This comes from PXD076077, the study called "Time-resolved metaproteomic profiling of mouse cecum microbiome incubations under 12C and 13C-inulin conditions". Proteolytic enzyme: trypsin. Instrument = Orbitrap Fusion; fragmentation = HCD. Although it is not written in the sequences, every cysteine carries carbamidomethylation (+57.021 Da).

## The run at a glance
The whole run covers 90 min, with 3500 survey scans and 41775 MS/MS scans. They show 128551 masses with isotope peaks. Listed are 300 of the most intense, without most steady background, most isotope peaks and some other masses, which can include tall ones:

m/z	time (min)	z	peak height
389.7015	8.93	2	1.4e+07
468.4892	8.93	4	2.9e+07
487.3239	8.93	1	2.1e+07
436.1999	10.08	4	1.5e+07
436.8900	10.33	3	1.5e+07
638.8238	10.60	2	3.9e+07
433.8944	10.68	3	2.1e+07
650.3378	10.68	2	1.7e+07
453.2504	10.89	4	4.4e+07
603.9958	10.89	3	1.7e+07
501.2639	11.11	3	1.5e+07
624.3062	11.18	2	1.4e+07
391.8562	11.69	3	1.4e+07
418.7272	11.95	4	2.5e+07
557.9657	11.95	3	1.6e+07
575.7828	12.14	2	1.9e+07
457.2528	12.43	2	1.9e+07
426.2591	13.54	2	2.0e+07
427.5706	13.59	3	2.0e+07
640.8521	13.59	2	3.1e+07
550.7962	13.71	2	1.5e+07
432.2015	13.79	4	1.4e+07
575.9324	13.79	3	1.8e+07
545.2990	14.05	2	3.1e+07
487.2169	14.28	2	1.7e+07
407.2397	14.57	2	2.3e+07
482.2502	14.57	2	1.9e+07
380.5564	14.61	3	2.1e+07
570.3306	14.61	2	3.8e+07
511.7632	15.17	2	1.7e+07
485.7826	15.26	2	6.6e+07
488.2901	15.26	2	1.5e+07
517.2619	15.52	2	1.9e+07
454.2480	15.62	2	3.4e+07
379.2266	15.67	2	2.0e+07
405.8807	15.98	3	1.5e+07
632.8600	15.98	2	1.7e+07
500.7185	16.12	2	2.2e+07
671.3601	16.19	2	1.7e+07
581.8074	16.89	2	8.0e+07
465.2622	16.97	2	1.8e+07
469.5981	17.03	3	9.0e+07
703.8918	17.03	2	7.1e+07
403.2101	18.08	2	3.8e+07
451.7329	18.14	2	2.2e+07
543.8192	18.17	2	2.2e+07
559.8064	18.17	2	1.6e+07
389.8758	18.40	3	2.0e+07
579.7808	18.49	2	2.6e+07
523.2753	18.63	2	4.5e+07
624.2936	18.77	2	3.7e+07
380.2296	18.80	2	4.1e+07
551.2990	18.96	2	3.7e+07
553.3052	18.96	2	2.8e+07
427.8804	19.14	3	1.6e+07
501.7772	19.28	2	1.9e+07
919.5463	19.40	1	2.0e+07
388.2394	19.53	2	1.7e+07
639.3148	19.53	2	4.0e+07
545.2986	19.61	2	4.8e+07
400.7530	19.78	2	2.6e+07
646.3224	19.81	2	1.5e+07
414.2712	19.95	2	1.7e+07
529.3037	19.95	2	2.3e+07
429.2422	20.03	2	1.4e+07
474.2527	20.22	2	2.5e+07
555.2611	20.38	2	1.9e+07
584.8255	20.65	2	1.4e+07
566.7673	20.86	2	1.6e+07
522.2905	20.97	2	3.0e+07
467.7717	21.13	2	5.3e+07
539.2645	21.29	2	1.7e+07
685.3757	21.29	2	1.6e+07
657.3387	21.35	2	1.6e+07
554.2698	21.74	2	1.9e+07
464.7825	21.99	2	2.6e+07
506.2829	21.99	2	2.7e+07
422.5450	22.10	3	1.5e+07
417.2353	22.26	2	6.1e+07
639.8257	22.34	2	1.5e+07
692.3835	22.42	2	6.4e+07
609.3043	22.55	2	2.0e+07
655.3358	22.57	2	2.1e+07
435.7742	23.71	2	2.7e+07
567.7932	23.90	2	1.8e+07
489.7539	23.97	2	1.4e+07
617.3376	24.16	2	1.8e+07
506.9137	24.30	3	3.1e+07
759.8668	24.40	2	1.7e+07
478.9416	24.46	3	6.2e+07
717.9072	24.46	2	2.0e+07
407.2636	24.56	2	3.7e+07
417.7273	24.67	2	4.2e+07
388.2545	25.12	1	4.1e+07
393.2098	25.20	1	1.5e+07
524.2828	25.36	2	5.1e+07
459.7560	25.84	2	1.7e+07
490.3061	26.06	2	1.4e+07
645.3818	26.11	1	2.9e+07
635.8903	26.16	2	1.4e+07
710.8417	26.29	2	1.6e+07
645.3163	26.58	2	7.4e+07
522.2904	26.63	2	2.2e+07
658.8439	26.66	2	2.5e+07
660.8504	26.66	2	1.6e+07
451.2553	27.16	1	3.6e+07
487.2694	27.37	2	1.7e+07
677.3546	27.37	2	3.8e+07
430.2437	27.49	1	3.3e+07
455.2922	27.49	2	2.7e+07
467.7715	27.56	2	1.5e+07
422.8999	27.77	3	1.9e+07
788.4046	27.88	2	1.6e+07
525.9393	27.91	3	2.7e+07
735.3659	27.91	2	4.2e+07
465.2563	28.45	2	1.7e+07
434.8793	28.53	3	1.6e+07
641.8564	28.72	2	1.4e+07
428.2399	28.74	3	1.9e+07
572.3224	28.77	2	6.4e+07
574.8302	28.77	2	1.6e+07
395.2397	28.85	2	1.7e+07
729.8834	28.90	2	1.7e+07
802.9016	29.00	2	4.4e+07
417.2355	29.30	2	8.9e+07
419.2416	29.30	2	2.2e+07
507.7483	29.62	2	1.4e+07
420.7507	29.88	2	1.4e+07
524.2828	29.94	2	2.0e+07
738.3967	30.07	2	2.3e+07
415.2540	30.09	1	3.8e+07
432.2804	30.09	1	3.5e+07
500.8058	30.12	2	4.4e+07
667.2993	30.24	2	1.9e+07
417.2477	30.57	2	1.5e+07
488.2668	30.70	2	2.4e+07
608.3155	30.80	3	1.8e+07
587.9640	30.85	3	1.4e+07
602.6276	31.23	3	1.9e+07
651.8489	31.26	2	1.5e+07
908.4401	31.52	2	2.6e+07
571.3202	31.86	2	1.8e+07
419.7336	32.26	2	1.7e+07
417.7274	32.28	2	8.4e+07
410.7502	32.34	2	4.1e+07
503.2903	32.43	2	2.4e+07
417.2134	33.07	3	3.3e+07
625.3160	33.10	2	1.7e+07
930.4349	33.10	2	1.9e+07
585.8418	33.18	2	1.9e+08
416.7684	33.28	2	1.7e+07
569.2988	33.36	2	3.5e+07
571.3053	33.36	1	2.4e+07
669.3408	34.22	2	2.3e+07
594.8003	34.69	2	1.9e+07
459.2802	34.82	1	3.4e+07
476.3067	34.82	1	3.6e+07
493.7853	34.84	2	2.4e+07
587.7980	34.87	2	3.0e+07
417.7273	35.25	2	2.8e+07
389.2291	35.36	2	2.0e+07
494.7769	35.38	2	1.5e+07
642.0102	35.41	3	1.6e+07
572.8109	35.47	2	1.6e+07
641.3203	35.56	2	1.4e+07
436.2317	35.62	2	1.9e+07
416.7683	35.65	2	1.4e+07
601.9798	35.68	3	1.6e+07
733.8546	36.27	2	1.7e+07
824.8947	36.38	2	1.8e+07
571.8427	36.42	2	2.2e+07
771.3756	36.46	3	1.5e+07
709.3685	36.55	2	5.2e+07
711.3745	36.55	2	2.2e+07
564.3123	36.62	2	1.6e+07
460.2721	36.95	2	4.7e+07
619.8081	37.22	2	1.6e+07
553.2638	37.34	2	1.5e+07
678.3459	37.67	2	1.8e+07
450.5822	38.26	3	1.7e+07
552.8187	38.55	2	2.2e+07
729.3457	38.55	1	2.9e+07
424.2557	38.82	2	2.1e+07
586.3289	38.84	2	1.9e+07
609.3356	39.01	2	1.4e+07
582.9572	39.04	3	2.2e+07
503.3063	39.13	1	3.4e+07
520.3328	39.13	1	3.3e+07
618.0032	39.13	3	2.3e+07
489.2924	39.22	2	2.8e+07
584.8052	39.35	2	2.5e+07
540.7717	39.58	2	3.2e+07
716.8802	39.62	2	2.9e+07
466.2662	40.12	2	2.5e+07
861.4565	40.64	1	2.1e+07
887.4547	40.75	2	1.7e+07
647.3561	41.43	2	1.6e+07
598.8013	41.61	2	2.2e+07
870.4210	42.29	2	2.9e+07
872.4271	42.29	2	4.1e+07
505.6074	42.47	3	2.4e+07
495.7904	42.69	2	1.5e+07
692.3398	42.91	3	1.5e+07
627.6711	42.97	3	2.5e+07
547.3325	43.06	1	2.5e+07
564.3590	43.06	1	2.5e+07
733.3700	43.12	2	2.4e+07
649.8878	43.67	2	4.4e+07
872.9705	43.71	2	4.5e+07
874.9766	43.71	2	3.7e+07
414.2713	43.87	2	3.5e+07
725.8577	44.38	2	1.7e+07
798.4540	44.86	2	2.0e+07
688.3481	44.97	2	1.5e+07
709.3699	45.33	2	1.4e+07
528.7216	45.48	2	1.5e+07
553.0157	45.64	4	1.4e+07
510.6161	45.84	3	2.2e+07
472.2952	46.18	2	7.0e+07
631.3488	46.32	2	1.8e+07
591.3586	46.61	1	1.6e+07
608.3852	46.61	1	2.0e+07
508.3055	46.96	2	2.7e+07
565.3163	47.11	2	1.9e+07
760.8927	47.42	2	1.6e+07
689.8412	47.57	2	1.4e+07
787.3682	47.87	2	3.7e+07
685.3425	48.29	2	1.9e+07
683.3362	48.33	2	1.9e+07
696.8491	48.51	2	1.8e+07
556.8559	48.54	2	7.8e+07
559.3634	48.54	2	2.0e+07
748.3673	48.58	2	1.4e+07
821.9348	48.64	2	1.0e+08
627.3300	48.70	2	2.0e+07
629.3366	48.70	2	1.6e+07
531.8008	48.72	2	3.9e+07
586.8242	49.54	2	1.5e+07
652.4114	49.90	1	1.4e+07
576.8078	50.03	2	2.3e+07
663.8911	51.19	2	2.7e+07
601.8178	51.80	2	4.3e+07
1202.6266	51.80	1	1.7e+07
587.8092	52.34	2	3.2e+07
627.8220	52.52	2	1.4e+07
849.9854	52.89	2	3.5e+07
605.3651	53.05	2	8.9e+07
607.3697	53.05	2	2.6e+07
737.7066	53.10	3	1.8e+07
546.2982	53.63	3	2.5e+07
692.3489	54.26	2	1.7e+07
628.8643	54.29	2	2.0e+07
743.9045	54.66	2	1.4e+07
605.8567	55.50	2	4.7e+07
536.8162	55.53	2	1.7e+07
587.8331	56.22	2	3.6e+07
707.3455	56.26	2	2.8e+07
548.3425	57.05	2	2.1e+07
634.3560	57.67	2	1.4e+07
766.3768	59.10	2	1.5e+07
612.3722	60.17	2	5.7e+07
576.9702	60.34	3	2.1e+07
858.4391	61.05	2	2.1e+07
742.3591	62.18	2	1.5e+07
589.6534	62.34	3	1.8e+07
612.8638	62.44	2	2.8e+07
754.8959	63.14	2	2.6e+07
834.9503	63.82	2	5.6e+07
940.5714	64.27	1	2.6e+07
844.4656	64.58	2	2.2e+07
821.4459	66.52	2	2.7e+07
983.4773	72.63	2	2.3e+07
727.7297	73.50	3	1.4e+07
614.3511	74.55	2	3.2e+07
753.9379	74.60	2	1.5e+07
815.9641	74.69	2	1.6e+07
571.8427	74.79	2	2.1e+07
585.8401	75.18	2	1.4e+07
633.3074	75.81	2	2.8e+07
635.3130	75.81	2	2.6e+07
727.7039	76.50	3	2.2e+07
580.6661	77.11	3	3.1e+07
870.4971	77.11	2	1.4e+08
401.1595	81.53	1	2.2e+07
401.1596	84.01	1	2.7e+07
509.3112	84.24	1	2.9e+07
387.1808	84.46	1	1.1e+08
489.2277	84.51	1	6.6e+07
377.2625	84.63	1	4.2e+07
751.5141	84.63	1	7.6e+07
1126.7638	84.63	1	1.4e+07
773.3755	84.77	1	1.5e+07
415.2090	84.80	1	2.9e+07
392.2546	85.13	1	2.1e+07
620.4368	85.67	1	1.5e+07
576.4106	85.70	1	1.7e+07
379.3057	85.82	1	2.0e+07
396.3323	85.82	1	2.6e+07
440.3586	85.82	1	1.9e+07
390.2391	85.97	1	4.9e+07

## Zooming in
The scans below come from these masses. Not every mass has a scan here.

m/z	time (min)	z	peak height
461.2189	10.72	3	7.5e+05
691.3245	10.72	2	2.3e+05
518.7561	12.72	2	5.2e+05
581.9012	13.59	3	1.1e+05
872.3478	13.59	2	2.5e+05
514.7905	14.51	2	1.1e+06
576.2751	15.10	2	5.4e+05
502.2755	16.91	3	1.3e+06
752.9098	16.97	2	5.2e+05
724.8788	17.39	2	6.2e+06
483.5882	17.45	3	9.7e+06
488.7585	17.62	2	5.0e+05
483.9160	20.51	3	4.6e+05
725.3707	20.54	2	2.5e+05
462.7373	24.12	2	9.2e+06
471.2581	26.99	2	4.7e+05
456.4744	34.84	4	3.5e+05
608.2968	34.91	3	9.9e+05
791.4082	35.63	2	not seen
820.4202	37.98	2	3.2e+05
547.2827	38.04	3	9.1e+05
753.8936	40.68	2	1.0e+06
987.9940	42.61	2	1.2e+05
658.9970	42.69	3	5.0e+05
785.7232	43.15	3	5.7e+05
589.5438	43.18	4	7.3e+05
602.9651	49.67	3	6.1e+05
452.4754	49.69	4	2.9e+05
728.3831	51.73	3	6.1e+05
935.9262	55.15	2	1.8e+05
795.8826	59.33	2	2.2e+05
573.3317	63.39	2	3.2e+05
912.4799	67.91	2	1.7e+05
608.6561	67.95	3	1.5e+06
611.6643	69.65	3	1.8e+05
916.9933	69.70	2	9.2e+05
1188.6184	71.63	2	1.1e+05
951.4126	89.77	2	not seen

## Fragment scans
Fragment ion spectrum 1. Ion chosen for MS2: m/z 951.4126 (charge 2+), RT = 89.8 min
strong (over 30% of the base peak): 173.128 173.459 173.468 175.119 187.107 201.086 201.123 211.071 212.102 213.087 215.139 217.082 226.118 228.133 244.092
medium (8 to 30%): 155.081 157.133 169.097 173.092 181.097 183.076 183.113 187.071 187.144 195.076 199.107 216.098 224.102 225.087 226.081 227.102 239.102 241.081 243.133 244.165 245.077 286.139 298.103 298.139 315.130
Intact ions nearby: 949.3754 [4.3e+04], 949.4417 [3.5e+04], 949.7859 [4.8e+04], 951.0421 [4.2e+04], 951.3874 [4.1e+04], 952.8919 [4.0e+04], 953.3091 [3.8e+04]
Top candidate: no confident match

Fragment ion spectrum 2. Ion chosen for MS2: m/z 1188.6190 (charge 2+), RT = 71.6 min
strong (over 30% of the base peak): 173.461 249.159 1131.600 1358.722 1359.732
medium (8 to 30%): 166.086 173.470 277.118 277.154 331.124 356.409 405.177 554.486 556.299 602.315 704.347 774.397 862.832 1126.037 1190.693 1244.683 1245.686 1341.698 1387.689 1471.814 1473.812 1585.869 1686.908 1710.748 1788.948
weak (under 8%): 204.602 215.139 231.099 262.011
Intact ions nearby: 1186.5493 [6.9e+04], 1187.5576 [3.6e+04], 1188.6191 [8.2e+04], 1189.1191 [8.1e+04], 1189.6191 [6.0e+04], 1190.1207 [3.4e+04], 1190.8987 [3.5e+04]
Top candidate: unassigned

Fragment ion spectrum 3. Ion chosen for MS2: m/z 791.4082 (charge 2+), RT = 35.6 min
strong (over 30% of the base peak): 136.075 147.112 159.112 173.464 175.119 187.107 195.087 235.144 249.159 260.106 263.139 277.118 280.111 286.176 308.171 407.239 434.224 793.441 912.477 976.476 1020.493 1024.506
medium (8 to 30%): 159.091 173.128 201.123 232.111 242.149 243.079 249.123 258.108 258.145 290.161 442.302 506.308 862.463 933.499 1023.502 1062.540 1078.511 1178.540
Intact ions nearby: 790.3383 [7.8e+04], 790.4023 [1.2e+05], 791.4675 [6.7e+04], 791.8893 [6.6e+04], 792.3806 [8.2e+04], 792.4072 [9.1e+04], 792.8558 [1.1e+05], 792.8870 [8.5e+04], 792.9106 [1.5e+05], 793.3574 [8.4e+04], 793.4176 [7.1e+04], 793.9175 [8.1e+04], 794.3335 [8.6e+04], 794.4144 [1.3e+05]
Top candidate: SVVYLGNNSTLTADK
Estimated confidence: highly likely
Lower-ranked matches: none
Fragment assignments: b3 286.176, b2 187.107, immonium Y 136.075, a2 159.112, y1 147.112, y10 1020.493, y4 434.224

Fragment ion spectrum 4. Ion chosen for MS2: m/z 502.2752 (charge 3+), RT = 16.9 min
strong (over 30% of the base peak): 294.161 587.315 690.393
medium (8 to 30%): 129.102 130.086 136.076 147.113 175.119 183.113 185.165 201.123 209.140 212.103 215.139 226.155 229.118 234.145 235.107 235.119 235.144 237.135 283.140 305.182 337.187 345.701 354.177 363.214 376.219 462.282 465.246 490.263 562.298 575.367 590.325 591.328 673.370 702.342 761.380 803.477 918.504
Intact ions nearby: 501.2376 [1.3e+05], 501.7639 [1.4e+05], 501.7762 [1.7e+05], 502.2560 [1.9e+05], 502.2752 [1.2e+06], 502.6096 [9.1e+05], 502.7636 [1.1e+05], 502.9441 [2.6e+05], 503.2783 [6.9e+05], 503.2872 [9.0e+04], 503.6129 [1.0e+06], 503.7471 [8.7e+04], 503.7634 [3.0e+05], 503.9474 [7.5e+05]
Top candidate: KPHVLDIDPNAASK
Estimated confidence: almost certain
Lower-ranked matches: none
Fragment assignments: y6 587.315, b6 690.393, y6^2 294.161, y1-H2O 129.102, b6^2 345.701, int LD-CO 201.123, b2 226.155, b4 462.282, y5 490.263, y7 702.342, y1 147.113, y4 376.219, int HV 237.135, int HVLD 465.246, int LD 229.118, b6-NH3^2 337.187, y2 234.145, y3 305.182, int PNA 283.140, b8 918.504, b3 363.214, int PH 235.119, int PN 212.103, b7 803.477, int HV-CO 209.140, int PNAA 354.177, b6-NH3 673.370, y1-NH3 130.086, b5 575.367, int PHVLD 562.298

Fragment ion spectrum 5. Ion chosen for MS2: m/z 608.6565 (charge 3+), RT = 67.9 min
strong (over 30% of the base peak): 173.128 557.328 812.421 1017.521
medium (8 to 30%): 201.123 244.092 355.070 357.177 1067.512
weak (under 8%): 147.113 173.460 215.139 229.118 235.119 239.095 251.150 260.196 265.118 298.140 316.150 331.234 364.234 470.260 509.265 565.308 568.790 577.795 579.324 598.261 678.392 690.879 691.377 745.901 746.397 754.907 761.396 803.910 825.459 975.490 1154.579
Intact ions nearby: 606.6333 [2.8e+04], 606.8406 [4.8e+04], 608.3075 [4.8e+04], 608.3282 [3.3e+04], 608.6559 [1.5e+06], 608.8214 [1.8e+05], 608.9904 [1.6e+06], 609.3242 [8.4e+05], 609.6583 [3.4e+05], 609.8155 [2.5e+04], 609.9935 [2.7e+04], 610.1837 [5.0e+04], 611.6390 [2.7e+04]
Top candidate: SLDQLLHPTFEPDALK
Estimated confidence: almost certain
Lower-ranked matches: none
Fragment assignments: a2 173.128, y9 1017.521, y14^2 812.421, b2 201.123, int LDQ 357.177, int DQ 244.092, y10 1154.579, y10^2 577.795, y13-NH3^2 746.397, int LH 251.150, y3 331.234, int LDQL 470.260, y1 147.113, y13^2 754.907, b3-H2O 298.140, y2 260.196, y9^2 509.265, y12^2 13C 691.377, b3 316.150, int LLH 364.234, int LD 229.118, y10-H2O^2 568.790, y12^2 690.879, int HP 235.119, y13-H2O^2 745.901, y14-NH3^2 803.910

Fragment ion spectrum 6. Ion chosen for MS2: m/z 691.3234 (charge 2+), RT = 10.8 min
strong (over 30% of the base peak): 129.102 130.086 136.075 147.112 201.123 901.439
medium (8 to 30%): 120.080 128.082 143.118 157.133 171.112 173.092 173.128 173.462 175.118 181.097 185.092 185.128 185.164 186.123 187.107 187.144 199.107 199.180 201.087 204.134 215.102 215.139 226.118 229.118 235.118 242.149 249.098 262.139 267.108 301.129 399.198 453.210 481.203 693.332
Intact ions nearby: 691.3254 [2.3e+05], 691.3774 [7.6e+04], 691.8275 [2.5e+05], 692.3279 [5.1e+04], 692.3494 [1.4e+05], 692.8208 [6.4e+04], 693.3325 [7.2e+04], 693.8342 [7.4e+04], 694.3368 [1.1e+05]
Top candidate: VDEHPEYLHDK
Estimated confidence: highly likely
Lower-ranked matches: none
Fragment assignments: y1-H2O 129.102, y7 901.439, y1 147.112, y1-NH3 130.086, immonium Y 136.075, y2 262.139, b4 481.203, a2 187.107, a4 453.210, b2 215.102, y3 399.198

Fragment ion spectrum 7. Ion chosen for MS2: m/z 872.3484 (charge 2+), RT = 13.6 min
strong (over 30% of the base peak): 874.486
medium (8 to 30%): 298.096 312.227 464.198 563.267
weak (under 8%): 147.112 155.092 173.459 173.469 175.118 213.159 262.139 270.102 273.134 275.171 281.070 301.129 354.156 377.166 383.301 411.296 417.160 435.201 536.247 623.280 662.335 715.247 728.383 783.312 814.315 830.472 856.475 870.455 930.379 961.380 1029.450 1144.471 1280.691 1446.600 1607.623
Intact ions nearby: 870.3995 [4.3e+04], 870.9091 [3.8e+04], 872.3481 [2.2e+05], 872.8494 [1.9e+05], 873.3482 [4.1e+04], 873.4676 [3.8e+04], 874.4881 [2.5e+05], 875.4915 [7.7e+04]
Top candidate: HCSNTDVFCSTCGAK
Estimated confidence: almost certain
Lower-ranked matches: none
Fragment assignments: b2 298.096, y13 1446.600, y8 930.379, y1 147.112, y7 783.312, y4 435.201, y3 275.171, b7 814.315, y9 1029.450, y6 623.280, y5 536.247, b6 715.247, b8 961.380, a2 270.102, y10 1144.471

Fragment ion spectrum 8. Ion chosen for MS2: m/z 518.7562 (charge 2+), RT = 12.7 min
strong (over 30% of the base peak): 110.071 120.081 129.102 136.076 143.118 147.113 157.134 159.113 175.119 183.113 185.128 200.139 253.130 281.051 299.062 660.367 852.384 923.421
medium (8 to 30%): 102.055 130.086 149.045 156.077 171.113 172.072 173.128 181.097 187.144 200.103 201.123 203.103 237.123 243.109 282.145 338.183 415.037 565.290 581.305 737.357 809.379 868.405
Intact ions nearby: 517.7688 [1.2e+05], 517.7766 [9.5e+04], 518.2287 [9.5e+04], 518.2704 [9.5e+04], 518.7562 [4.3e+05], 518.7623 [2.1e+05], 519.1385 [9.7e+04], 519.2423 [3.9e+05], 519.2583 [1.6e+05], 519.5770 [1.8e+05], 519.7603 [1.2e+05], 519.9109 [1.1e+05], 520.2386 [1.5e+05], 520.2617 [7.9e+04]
Top candidate: IADSANFNGK
Estimated confidence: highly likely
Lower-ranked matches: none
Fragment assignments: y1-H2O 129.102, a2 157.134, y8 852.384, y1 147.113, immonium F 120.081, y9 923.421, b2 185.128, y1-NH3 130.086, y7 737.357, b3-H2O 282.145

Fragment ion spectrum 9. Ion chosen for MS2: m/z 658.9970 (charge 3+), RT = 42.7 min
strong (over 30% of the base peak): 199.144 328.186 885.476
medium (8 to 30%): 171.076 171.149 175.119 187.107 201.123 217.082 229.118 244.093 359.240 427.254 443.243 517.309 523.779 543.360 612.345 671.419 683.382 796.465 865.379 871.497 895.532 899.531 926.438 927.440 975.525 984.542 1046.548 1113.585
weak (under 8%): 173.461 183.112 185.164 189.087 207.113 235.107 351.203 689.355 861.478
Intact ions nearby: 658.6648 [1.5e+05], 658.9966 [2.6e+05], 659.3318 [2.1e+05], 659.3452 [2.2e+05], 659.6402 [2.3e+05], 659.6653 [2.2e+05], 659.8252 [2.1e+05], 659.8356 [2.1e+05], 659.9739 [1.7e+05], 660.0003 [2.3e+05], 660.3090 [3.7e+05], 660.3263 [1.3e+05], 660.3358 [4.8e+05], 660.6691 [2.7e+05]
Top candidate: TDSGEYEAGAVVIATGAVHK
Estimated confidence: highly likely
Lower-ranked matches: none
Fragment assignments: y8 796.465, y7 683.382, y9 895.532, b2 217.082, y6 612.345, a2 189.087

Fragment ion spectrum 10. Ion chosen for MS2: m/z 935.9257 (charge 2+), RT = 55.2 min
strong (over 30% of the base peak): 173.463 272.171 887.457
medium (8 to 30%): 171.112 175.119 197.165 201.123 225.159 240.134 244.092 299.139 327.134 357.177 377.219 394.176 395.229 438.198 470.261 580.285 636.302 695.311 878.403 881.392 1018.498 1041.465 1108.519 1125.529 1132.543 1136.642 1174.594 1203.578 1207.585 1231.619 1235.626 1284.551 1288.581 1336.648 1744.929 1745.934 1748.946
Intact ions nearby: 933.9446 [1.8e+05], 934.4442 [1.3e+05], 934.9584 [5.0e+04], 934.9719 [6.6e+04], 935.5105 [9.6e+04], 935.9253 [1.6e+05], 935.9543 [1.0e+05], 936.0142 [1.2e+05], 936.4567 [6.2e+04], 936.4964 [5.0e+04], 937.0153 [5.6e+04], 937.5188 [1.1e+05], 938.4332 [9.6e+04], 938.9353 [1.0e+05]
Top candidate: GSISEINEYFTENDPR
Estimated confidence: highly likely
Lower-ranked matches: none
Fragment assignments: y2 272.171, y1 175.119, y10 1284.551, y7 878.403, int EIN 357.177, y8 1041.465, b3-H2O 240.134

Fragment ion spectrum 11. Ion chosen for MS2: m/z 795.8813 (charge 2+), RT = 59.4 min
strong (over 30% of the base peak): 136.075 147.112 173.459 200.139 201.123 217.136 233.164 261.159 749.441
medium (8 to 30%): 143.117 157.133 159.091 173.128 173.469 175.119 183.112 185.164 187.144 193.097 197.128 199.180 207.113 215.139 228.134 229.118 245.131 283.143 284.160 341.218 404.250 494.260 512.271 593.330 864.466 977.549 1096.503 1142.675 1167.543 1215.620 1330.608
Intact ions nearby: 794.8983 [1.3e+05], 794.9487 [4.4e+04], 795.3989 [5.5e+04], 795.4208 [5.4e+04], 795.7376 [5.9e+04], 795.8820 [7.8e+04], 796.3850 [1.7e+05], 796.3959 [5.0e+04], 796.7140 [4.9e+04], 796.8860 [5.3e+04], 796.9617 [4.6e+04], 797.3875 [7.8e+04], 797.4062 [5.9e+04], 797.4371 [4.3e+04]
Top candidate: LFYANNDWYSGIK
Estimated confidence: highly likely
Lower-ranked matches: none
Fragment assignments: immonium Y 136.075, a2 233.164, y1 147.112, b2 261.159, immonium W 159.091, y10 1167.543, y11 1330.608, y9 1096.503, y4 404.250

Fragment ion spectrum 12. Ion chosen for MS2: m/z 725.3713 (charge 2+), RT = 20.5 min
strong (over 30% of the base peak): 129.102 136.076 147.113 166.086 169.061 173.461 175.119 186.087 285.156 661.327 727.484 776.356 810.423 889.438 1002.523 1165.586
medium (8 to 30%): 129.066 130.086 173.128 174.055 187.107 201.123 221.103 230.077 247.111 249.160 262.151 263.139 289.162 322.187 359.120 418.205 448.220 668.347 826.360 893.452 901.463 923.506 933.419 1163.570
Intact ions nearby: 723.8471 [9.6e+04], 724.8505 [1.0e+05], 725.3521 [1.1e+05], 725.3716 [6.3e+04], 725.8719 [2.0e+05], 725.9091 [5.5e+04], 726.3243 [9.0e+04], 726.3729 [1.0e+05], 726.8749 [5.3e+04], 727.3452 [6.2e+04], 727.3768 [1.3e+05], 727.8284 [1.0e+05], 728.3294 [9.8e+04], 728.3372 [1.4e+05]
Top candidate: GQVYILN(deam)KDEGGR
Estimated confidence: almost certain
Lower-ranked matches: none
Fragment assignments: b2 186.087, b3 285.156, y8 889.438, y7 776.356, y6 661.327, b2-NH3 169.061, immonium Y 136.076, y10 1165.586, y1 175.119, y9 1002.523, int DEGG 359.120, y4 418.205, y3 289.162, b4 448.220, int VY 263.139

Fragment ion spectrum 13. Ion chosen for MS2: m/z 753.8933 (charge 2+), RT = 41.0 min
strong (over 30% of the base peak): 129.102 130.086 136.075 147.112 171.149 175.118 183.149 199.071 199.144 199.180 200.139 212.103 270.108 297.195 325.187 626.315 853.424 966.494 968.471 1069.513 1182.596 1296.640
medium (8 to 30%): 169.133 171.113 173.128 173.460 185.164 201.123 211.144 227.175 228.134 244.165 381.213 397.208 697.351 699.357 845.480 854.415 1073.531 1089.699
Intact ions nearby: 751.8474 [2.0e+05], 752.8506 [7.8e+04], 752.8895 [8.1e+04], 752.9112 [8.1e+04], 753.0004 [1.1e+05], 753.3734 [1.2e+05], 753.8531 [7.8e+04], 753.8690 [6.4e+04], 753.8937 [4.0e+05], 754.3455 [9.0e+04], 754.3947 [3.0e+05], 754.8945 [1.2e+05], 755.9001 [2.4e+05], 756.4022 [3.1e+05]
Top candidate: LPNLTDVQTQSYK
Estimated confidence: almost certain
Lower-ranked matches: none
Fragment assignments: immonium Y 136.075, y9 1069.513, int PN 212.103, b3 325.187, y1-H2O 129.102, y1 147.112, y8 968.471, a3 297.195, a2 183.149, int NL-CO 200.139, y11 1296.640, y10 1182.596, y5 626.315, y1-NH3 130.086, y3 397.208, int NL 228.134, y12^2 697.351, b2 211.144

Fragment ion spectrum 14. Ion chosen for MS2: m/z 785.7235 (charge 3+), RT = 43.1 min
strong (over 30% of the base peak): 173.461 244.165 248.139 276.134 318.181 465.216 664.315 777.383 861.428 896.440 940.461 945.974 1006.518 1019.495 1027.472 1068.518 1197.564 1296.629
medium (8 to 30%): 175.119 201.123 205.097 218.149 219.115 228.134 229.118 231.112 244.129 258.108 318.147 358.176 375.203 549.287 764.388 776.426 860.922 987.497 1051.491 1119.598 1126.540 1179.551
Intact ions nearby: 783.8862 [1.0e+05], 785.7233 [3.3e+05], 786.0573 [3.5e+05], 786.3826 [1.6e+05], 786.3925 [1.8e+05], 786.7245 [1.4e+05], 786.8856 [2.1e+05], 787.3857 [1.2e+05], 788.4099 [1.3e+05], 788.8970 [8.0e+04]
Top candidate: FGLM(ox)VADENDKITEFQEKPK
Estimated confidence: highly likely
Lower-ranked matches: none
Fragment assignments: y15^2 896.440, y16^2 945.974, y2 244.165, y17^2 1019.495, y8 1006.518, b4 465.216, y14^2 13C 861.428, b3 318.181, int GLM(ox) 318.147, b2 205.097, y14^2 860.922, y6 776.426, y9 1119.598, p-CH4SO^3 764.388, y17-CH4SO^2 987.497

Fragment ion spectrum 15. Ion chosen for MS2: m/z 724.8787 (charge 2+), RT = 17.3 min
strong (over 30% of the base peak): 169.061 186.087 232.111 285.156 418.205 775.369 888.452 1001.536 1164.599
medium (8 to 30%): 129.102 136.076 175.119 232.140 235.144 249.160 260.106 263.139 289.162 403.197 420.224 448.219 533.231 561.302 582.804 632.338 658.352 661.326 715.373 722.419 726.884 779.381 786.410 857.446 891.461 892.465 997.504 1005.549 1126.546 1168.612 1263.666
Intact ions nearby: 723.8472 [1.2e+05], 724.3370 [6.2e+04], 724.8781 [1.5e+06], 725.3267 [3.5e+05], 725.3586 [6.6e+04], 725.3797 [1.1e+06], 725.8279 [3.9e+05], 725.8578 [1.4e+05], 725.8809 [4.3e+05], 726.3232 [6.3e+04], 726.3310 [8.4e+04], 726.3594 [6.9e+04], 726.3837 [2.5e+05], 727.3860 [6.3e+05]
Relative to scan 12, this peptide measures about 0.99 Da lighter. The peaks in common include that scan's b2, b3, b4, y1, y3, y4 and y6. Shifted by that mass: scan 12's y7 to 775.369, y8 to 888.452, y9 to 1001.536, y10 to 1164.599.
Top candidate: GQVYILNKDEGGR
Estimated confidence: almost certain
Lower-ranked matches: none
Fragment assignments: b2 186.087, y8 888.452, b3 285.156, y10 1164.599, y9 1001.536, y7 775.369, y4 418.205, b2-NH3 169.061, b4 448.219, y11 1263.666, y3 289.162, y5 533.231, y6 661.326, y10^2 582.804, immonium Y 136.076, int VY 263.139, b5 561.302, a4 420.224, y1 175.119, y11^2 632.338, y2 232.140, int VY-CO 235.144
Further peaks fit a co-eluting peptide: CVEGM(ox)AAGPSLEGR, charge 2, m/z 725.33; its peaks: b2 260.106, y6 658.352, y7 715.373, y8 786.410, y9 857.446

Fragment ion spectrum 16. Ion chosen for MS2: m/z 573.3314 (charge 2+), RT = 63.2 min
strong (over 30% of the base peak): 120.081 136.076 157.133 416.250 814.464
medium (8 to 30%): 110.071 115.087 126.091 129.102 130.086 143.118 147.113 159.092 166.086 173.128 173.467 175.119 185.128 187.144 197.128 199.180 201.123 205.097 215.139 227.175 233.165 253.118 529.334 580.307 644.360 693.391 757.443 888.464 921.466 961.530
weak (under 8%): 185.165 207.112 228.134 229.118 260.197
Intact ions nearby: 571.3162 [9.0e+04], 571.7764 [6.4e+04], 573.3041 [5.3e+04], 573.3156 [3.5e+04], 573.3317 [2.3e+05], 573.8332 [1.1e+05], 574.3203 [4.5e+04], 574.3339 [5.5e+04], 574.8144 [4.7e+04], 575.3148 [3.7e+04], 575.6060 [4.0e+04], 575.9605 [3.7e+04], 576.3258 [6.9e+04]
Top candidate: ALFGLDIPATK
Estimated confidence: almost certain
Lower-ranked matches: none
Fragment assignments: immonium F 120.081, a2 157.133, y4 416.250, y8 814.464, y9 961.530, b2 185.128, y6 644.360, int LD-CO 201.123, y1-H2O 129.102, y1 147.113, y5 529.334, y7 757.443, int FG 205.097, y1-NH3 130.086, int LD 229.118

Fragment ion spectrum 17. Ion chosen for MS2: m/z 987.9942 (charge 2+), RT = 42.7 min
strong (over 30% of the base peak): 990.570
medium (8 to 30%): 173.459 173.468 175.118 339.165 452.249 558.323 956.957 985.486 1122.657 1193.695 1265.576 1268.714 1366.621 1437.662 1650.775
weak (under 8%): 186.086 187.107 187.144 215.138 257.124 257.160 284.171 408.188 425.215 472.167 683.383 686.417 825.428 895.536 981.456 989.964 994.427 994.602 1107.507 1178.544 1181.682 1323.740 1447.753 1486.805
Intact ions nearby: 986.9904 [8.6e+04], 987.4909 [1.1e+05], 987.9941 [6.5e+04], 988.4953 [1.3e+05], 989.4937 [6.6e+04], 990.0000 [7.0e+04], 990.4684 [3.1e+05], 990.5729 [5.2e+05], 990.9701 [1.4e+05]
Top candidate: TDSGEYEAGAVVIATGAVHK
Estimated confidence: highly likely
Lower-ranked matches: none
Fragment assignments: y12 1122.657, y13 1193.695, y9 895.536, y7 683.383, y10 994.602, y2 284.171, b5-H2O 472.167

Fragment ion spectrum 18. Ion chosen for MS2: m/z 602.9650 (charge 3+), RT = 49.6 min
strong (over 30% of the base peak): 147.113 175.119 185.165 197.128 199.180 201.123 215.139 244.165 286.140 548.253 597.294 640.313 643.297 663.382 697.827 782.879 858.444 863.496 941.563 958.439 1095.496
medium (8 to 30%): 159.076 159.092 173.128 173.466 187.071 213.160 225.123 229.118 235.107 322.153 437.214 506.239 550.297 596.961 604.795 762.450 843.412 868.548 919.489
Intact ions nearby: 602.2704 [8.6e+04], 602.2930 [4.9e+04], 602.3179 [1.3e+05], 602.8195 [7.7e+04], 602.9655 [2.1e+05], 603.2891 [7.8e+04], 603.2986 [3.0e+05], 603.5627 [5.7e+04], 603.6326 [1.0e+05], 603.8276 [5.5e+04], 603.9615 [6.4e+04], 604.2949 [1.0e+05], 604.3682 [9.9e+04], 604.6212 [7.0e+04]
Top candidate: ALN(deam)LDAIHDTVHEMAR
Estimated confidence: highly likely
Lower-ranked matches: none
Fragment assignments: y9^2 548.253, y12^2 697.827, y8 958.439, y1 175.119, y9 1095.496, y11^2 640.313, y5 643.297, p-NH3^3 597.294, y10^2 604.795, p-H2O^3 596.961, y7 843.412, int DAIH 437.214, y5^2 322.153, y4 506.239

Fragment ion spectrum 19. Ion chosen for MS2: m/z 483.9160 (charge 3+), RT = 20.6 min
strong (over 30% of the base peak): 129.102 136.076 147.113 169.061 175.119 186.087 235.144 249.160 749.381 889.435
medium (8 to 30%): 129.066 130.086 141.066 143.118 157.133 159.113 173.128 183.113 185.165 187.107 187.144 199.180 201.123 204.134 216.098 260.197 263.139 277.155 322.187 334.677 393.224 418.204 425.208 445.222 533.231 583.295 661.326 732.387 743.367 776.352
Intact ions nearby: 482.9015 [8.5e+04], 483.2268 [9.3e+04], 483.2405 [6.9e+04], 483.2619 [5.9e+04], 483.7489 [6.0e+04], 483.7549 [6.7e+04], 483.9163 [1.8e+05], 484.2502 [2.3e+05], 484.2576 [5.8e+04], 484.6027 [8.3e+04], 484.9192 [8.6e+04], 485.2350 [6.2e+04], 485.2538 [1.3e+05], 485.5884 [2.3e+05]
Same neutral mass as scan 12, in a different charge state and at about the same time. Recurring here: scan 12's b2, y1, y4, y6, y7 and y8.
Top candidate: GQVYILN(deam)KDEGGR
Estimated confidence: almost certain
Lower-ranked matches: none
Fragment assignments: immonium Y 136.076, b2 186.087, b2-NH3 169.061, y1 175.119, y8 889.435, y7 776.352, y8^2 445.222, y4 418.204, y6 661.326, y5 533.231, y10^2 583.295

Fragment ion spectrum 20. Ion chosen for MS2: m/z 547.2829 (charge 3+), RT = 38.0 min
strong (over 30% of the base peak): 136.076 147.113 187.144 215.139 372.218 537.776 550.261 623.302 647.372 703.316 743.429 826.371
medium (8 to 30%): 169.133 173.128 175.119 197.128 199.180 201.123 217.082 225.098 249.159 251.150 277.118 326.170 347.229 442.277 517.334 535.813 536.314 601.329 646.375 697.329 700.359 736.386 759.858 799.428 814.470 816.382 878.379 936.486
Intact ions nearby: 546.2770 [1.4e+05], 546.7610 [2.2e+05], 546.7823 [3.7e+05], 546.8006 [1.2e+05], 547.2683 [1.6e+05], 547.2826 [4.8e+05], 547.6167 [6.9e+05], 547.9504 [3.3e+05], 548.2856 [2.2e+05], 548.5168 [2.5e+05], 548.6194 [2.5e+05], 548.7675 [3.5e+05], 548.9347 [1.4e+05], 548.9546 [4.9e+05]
Top candidate: SHPVEFEAPEGITVK
Estimated confidence: almost certain
Lower-ranked matches: none
Fragment assignments: y7 743.429, y7^2 372.218, b7 826.371, b5 550.261, y1 147.113, b6 697.329, y5 517.334, b2 225.098, int PVE 326.170, y8 814.470, y6 646.375, y3 347.229

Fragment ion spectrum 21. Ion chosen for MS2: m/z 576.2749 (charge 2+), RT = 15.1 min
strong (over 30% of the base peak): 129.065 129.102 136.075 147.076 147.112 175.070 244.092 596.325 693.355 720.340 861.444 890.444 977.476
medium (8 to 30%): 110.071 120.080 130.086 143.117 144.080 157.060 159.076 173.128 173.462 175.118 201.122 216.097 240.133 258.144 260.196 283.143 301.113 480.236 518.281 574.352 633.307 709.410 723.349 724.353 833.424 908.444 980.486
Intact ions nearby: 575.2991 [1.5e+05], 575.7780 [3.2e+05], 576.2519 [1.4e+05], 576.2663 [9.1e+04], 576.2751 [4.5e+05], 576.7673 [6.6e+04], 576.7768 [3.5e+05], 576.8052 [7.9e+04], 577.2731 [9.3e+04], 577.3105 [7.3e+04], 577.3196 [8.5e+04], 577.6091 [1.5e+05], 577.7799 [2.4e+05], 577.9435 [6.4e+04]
Top candidate: SSSGLSDEEIK
Estimated confidence: almost certain
Lower-ranked matches: none
Fragment assignments: y6 720.340, y1-H2O 129.102, y9 977.476, a2 147.076, y1 147.112, y8 890.444, b2 175.070, b3-H2O 244.092, y2 260.196, y1-NH3 130.086, y7 833.424, int LS-CO 173.128, int SGL-H2O 240.133, int LS 201.122, y9-H2O^2 480.236, b2-H2O 157.060, y4 518.281, y5 633.307, b4-H2O 301.113, int SGL 258.144

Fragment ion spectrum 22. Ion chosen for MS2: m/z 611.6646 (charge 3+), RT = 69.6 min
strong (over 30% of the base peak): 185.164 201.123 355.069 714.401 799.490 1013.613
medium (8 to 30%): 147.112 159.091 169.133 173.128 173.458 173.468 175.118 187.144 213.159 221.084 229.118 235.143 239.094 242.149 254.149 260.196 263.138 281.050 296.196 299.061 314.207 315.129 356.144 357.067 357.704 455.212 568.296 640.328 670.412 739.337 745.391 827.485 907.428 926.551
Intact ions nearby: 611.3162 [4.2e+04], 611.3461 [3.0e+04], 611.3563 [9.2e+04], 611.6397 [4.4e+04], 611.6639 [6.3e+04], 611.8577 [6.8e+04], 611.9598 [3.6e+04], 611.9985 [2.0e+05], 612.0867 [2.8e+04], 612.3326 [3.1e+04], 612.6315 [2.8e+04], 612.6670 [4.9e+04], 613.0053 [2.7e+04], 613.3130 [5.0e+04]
Top candidate: VYNFSAGPAVLPEEVLK
Estimated confidence: highly likely
Lower-ranked matches: none
Fragment assignments: y6 714.401, y7 827.485, b2 263.138, a2 235.143, y6^2 357.704, y1 147.112, int PEEV 455.212, b7 739.337, y8 926.551, b9 907.428, int PEEVL 568.296, y2 260.196, int PEE 356.144

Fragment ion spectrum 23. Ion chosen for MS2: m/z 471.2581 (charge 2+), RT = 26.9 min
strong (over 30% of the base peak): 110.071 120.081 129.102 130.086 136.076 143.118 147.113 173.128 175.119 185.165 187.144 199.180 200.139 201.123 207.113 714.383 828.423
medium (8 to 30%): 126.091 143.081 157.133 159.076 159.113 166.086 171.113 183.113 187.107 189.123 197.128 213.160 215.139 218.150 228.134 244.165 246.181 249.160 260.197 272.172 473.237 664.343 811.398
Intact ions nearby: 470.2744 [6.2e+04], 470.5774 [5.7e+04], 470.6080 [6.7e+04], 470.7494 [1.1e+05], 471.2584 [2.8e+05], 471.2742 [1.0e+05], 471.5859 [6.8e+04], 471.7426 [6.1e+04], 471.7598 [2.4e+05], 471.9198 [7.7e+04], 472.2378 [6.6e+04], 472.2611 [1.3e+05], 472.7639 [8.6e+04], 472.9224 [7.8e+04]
Top candidate: INGFTYVK
Estimated confidence: highly likely
Lower-ranked matches: none
Fragment assignments: immonium Y 136.076, immonium F 120.081, y1-H2O 129.102, y1 147.113, y7 828.423, y1-NH3 130.086, y6 714.383, a2 200.139, y7-NH3 811.398, b2 228.134, y2 246.181

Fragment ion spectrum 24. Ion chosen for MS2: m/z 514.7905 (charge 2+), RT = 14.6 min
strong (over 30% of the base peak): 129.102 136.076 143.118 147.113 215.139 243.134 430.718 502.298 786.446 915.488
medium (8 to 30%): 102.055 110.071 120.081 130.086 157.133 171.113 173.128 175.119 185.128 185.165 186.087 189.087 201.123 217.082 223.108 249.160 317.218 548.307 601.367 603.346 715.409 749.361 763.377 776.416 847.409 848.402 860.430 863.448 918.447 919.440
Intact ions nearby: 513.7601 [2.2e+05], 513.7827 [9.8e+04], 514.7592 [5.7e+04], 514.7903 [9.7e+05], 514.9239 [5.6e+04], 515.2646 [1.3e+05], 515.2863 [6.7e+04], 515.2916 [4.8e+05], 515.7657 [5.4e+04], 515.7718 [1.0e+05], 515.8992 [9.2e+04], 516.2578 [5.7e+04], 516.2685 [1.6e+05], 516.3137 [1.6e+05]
Top candidate: IEANVGQAVK
Estimated confidence: almost certain
Lower-ranked matches: none
Fragment assignments: y8 786.446, a2 215.139, b2 243.134, y1-H2O 129.102, y9 915.488, y5 502.298, y1 147.113, y7 715.409, y1-NH3 130.086, y6 601.367, y3 317.218, immonium E 102.055

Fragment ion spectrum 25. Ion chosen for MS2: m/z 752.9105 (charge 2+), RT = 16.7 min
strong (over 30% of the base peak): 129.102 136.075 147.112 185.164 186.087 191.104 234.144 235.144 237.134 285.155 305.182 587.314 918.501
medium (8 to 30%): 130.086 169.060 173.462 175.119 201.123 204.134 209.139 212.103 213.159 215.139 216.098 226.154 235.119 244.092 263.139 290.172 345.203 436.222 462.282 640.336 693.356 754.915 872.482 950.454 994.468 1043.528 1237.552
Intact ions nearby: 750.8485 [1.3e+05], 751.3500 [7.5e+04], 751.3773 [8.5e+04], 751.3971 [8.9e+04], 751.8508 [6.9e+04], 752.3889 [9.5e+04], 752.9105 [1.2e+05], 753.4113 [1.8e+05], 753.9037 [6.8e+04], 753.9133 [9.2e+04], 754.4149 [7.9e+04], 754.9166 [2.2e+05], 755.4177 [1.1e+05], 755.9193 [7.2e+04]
Same neutral mass as scan 4, in a different charge state and at about the same time. The peaks in common include scan 4's b2, b4, b8, y1, y2, y3 and y6.
Top candidate: KPHVLDIDPNAASK
Estimated confidence: highly likely
Lower-ranked matches: none
Fragment assignments: y6 587.314, y1-H2O 129.102, y3 305.182, y1 147.112, y2 234.144, b8 918.501, y1-NH3 130.086, y10 1043.528, b2 226.154, y12^2 640.336, b3-H2O 345.203, b4 462.282

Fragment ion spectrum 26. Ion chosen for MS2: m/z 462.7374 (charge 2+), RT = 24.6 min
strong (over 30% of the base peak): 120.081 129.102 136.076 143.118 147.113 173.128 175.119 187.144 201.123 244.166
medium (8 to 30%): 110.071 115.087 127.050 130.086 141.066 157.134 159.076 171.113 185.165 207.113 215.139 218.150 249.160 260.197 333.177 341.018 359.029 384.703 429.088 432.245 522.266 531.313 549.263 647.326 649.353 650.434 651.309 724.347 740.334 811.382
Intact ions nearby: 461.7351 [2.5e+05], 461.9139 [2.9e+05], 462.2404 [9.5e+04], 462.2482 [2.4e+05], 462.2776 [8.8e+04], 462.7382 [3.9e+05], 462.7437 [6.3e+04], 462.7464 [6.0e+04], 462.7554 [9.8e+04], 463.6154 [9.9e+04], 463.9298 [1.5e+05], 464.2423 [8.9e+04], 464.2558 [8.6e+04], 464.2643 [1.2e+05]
Top candidate: LSYDDAIK
Estimated confidence: highly likely
Lower-ranked matches: none
Fragment assignments: a2 173.128, immonium Y 136.076, y1-H2O 129.102, y1 147.113, b2 201.123, y1-NH3 130.086, y7 811.382, y2 260.197, y6 724.347

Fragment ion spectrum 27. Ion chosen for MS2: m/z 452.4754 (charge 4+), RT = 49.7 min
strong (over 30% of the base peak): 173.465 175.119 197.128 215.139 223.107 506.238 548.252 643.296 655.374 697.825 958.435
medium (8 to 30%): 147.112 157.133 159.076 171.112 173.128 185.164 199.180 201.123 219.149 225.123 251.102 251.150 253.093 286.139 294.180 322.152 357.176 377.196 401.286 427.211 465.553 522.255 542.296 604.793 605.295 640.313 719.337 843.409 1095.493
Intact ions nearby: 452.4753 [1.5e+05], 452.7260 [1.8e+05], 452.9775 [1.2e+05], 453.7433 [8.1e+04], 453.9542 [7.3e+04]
The same neutral mass as scan 18, in a different charge state and at about the same time. The peaks in common include scan 18's y5^2, y7, y8, y9, y9^2, y10^2, y11^2 and y12^2.
Top candidate: ALN(deam)LDAIHDTVHEMAR
Estimated confidence: highly likely
Lower-ranked matches: none
Fragment assignments: y9^2 548.252, y4 506.238, y8 958.435, y12^2 697.825, y1 175.119, y5 643.296, y5^2 322.152, y7 843.409, y12^3 465.553, a2 157.133, int HD 253.093, y3 377.196, int TV 201.123, int IH 251.150, y10^2 13C 605.295, y11^2 640.313, y9 1095.493, y11^3 427.211, int TV-CO 173.128, y10^2 604.793

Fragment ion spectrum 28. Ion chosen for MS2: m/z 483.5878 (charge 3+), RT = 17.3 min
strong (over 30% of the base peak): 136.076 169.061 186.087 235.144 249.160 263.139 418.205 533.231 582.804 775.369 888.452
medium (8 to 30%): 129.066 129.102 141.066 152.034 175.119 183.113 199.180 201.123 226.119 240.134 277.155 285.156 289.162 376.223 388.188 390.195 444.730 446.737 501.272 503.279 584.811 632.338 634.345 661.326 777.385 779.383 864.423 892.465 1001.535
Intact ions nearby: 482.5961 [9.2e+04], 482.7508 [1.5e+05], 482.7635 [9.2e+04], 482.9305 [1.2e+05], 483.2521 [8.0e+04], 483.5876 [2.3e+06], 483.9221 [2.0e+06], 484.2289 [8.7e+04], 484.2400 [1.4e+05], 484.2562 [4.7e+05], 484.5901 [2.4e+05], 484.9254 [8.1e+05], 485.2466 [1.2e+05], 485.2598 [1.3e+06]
Same neutral mass as scan 15, at another charge and at about the same time. The peaks in common include that scan's y4, y5, y6, y7, y8, y9, y10^2 and y11^2.
Top candidate: GQVYILNKDEGGR
Estimated confidence: almost certain
Lower-ranked matches: none
Fragment assignments: b2 186.087, b2-NH3 169.061, immonium Y 136.076, int YI-CO 249.160, y8 888.452, y7 775.369, int VY 263.139, int VY-CO 235.144, y5 533.231, y4 418.205, y10^2 582.804, y8^2 444.730, y9^2 501.272, int YI 277.155, y11^2 632.338, y6 661.326, y3 289.162, y7^2 388.188, b3 285.156, y9 1001.535, int VYI 376.223, y1 175.119

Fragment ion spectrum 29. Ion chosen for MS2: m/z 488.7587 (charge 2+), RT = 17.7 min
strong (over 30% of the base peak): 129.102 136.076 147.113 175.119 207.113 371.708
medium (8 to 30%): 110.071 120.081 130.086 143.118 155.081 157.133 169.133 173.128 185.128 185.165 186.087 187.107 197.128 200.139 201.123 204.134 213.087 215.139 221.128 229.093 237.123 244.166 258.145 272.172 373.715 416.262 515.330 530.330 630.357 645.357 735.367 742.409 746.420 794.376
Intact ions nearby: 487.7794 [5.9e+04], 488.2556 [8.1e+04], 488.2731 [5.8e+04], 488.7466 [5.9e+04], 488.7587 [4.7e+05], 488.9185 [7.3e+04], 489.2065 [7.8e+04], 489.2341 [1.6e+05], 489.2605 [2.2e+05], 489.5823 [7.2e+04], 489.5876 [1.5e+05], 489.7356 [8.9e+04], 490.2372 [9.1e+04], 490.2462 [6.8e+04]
Top candidate: AYPDVVNAK
Estimated confidence: almost certain
Lower-ranked matches: none
Fragment assignments: immonium Y 136.076, y1-H2O 129.102, a2 207.113, y1 147.113, y7^2 371.708, y2-NH3 201.123, y1-NH3 130.086, y7 742.409, y2-H2O 200.139, y6 645.357, y5 530.330

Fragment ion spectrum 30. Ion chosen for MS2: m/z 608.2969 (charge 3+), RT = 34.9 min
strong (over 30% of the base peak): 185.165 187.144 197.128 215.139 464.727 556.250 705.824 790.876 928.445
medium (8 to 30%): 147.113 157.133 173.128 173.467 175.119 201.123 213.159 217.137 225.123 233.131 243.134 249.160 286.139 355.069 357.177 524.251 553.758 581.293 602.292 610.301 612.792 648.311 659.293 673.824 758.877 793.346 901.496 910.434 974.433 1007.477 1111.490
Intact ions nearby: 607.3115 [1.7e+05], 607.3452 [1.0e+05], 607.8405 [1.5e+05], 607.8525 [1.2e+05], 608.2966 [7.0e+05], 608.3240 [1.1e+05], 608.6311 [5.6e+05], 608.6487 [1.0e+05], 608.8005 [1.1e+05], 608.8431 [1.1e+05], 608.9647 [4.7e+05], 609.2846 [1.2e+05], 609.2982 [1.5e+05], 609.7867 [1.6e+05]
Relative to scan 18, the neutral mass is about 16.00 Da heavier. The peaks in common include scan 18's y1. Moved by the same mass, divided by the ion's charge: that scan's y5 to 659.293, y8 to 974.433, y9 to 1111.490, y9^2 to 556.250, y10^2 to 612.792.
Top candidate: ALN(deam)LDAIHDTVHEM(ox)AR
Estimated confidence: highly likely
Lower-ranked matches: none
Fragment assignments: y9^2 556.250, y12^2 705.824, p-H2O^3 602.292, y9-CH4SO^2 524.251, y1 175.119, a2 157.133, y11^2 648.311, y5 659.293, y8 974.433, b6-H2O 581.293, y10^2 612.792, y12-CH4SO^2 673.824, y8-CH4SO 910.434, y9 1111.490

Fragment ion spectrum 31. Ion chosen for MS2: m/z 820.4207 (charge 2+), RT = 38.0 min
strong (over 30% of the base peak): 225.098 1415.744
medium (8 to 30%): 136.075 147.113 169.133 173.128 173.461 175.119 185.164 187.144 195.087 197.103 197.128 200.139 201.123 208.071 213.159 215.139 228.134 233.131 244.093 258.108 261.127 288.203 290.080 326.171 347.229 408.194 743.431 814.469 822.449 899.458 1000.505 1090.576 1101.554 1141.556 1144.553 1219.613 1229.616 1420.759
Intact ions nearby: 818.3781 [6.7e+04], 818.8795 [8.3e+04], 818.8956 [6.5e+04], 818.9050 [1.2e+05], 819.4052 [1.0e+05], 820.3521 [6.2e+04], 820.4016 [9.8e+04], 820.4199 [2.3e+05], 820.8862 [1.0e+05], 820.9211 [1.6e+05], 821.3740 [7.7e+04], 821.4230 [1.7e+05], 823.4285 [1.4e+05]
Same neutral mass as scan 20, in a different charge state and at about the same time. Shared peaks include that scan's b2, y1, y3, y7 and y8.
Top candidate: SHPVEFEAPEGITVK
Estimated confidence: almost certain
Lower-ranked matches: none
Fragment assignments: b2 225.098, y13 1415.744, y7 743.431, y1 147.113, a2 197.103, int PVE 326.171, y11 1219.613, y3 347.229, y10 1090.576, y8 814.469

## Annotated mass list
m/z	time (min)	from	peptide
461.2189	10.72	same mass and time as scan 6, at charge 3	VDEHPEYLHDK
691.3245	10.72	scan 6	VDEHPEYLHDK
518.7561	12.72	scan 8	IADSANFNGK
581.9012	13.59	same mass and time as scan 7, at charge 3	HCSNTDVFCSTCGAK
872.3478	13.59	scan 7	HCSNTDVFCSTCGAK
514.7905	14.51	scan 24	IEANVGQAVK
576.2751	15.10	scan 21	SSSGLSDEEIK
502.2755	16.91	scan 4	KPHVLDIDPNAASK
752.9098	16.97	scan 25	KPHVLDIDPNAASK
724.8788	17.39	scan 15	GQVYILNKDEGGR
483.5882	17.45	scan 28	GQVYILNKDEGGR
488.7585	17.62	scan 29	AYPDVVNAK
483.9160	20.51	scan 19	GQVYILN(deam)KDEGGR
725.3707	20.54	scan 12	GQVYILN(deam)KDEGGR
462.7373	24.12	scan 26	LSYDDAIK
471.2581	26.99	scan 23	INGFTYVK
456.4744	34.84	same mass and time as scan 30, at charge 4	ALN(deam)LDAIHDTVHEM(ox)AR
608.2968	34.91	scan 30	ALN(deam)LDAIHDTVHEM(ox)AR
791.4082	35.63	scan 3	SVVYLGNNSTLTADK
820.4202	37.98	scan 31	SHPVEFEAPEGITVK
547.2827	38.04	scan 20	SHPVEFEAPEGITVK
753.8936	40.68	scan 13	LPNLTDVQTQSYK
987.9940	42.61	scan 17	TDSGEYEAGAVVIATGAVHK
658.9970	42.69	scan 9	TDSGEYEAGAVVIATGAVHK
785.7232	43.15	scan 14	FGLM(ox)VADENDKITEFQEKPK
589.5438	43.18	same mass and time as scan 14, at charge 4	FGLM(ox)VADENDKITEFQEKPK
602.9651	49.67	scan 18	ALN(deam)LDAIHDTVHEMAR
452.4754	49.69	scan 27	ALN(deam)LDAIHDTVHEMAR
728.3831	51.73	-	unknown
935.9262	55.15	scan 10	GSISEINEYFTENDPR
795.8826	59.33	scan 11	LFYANNDWYSGIK
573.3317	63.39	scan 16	ALFGLDIPATK
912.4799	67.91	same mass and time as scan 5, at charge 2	SLDQLLHPTFEPDALK
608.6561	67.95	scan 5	SLDQLLHPTFEPDALK
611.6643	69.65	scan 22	VYNFSAGPAVLPEEVLK
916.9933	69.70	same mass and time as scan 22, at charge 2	VYNFSAGPAVLPEEVLK
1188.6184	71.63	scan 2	unknown
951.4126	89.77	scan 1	unknown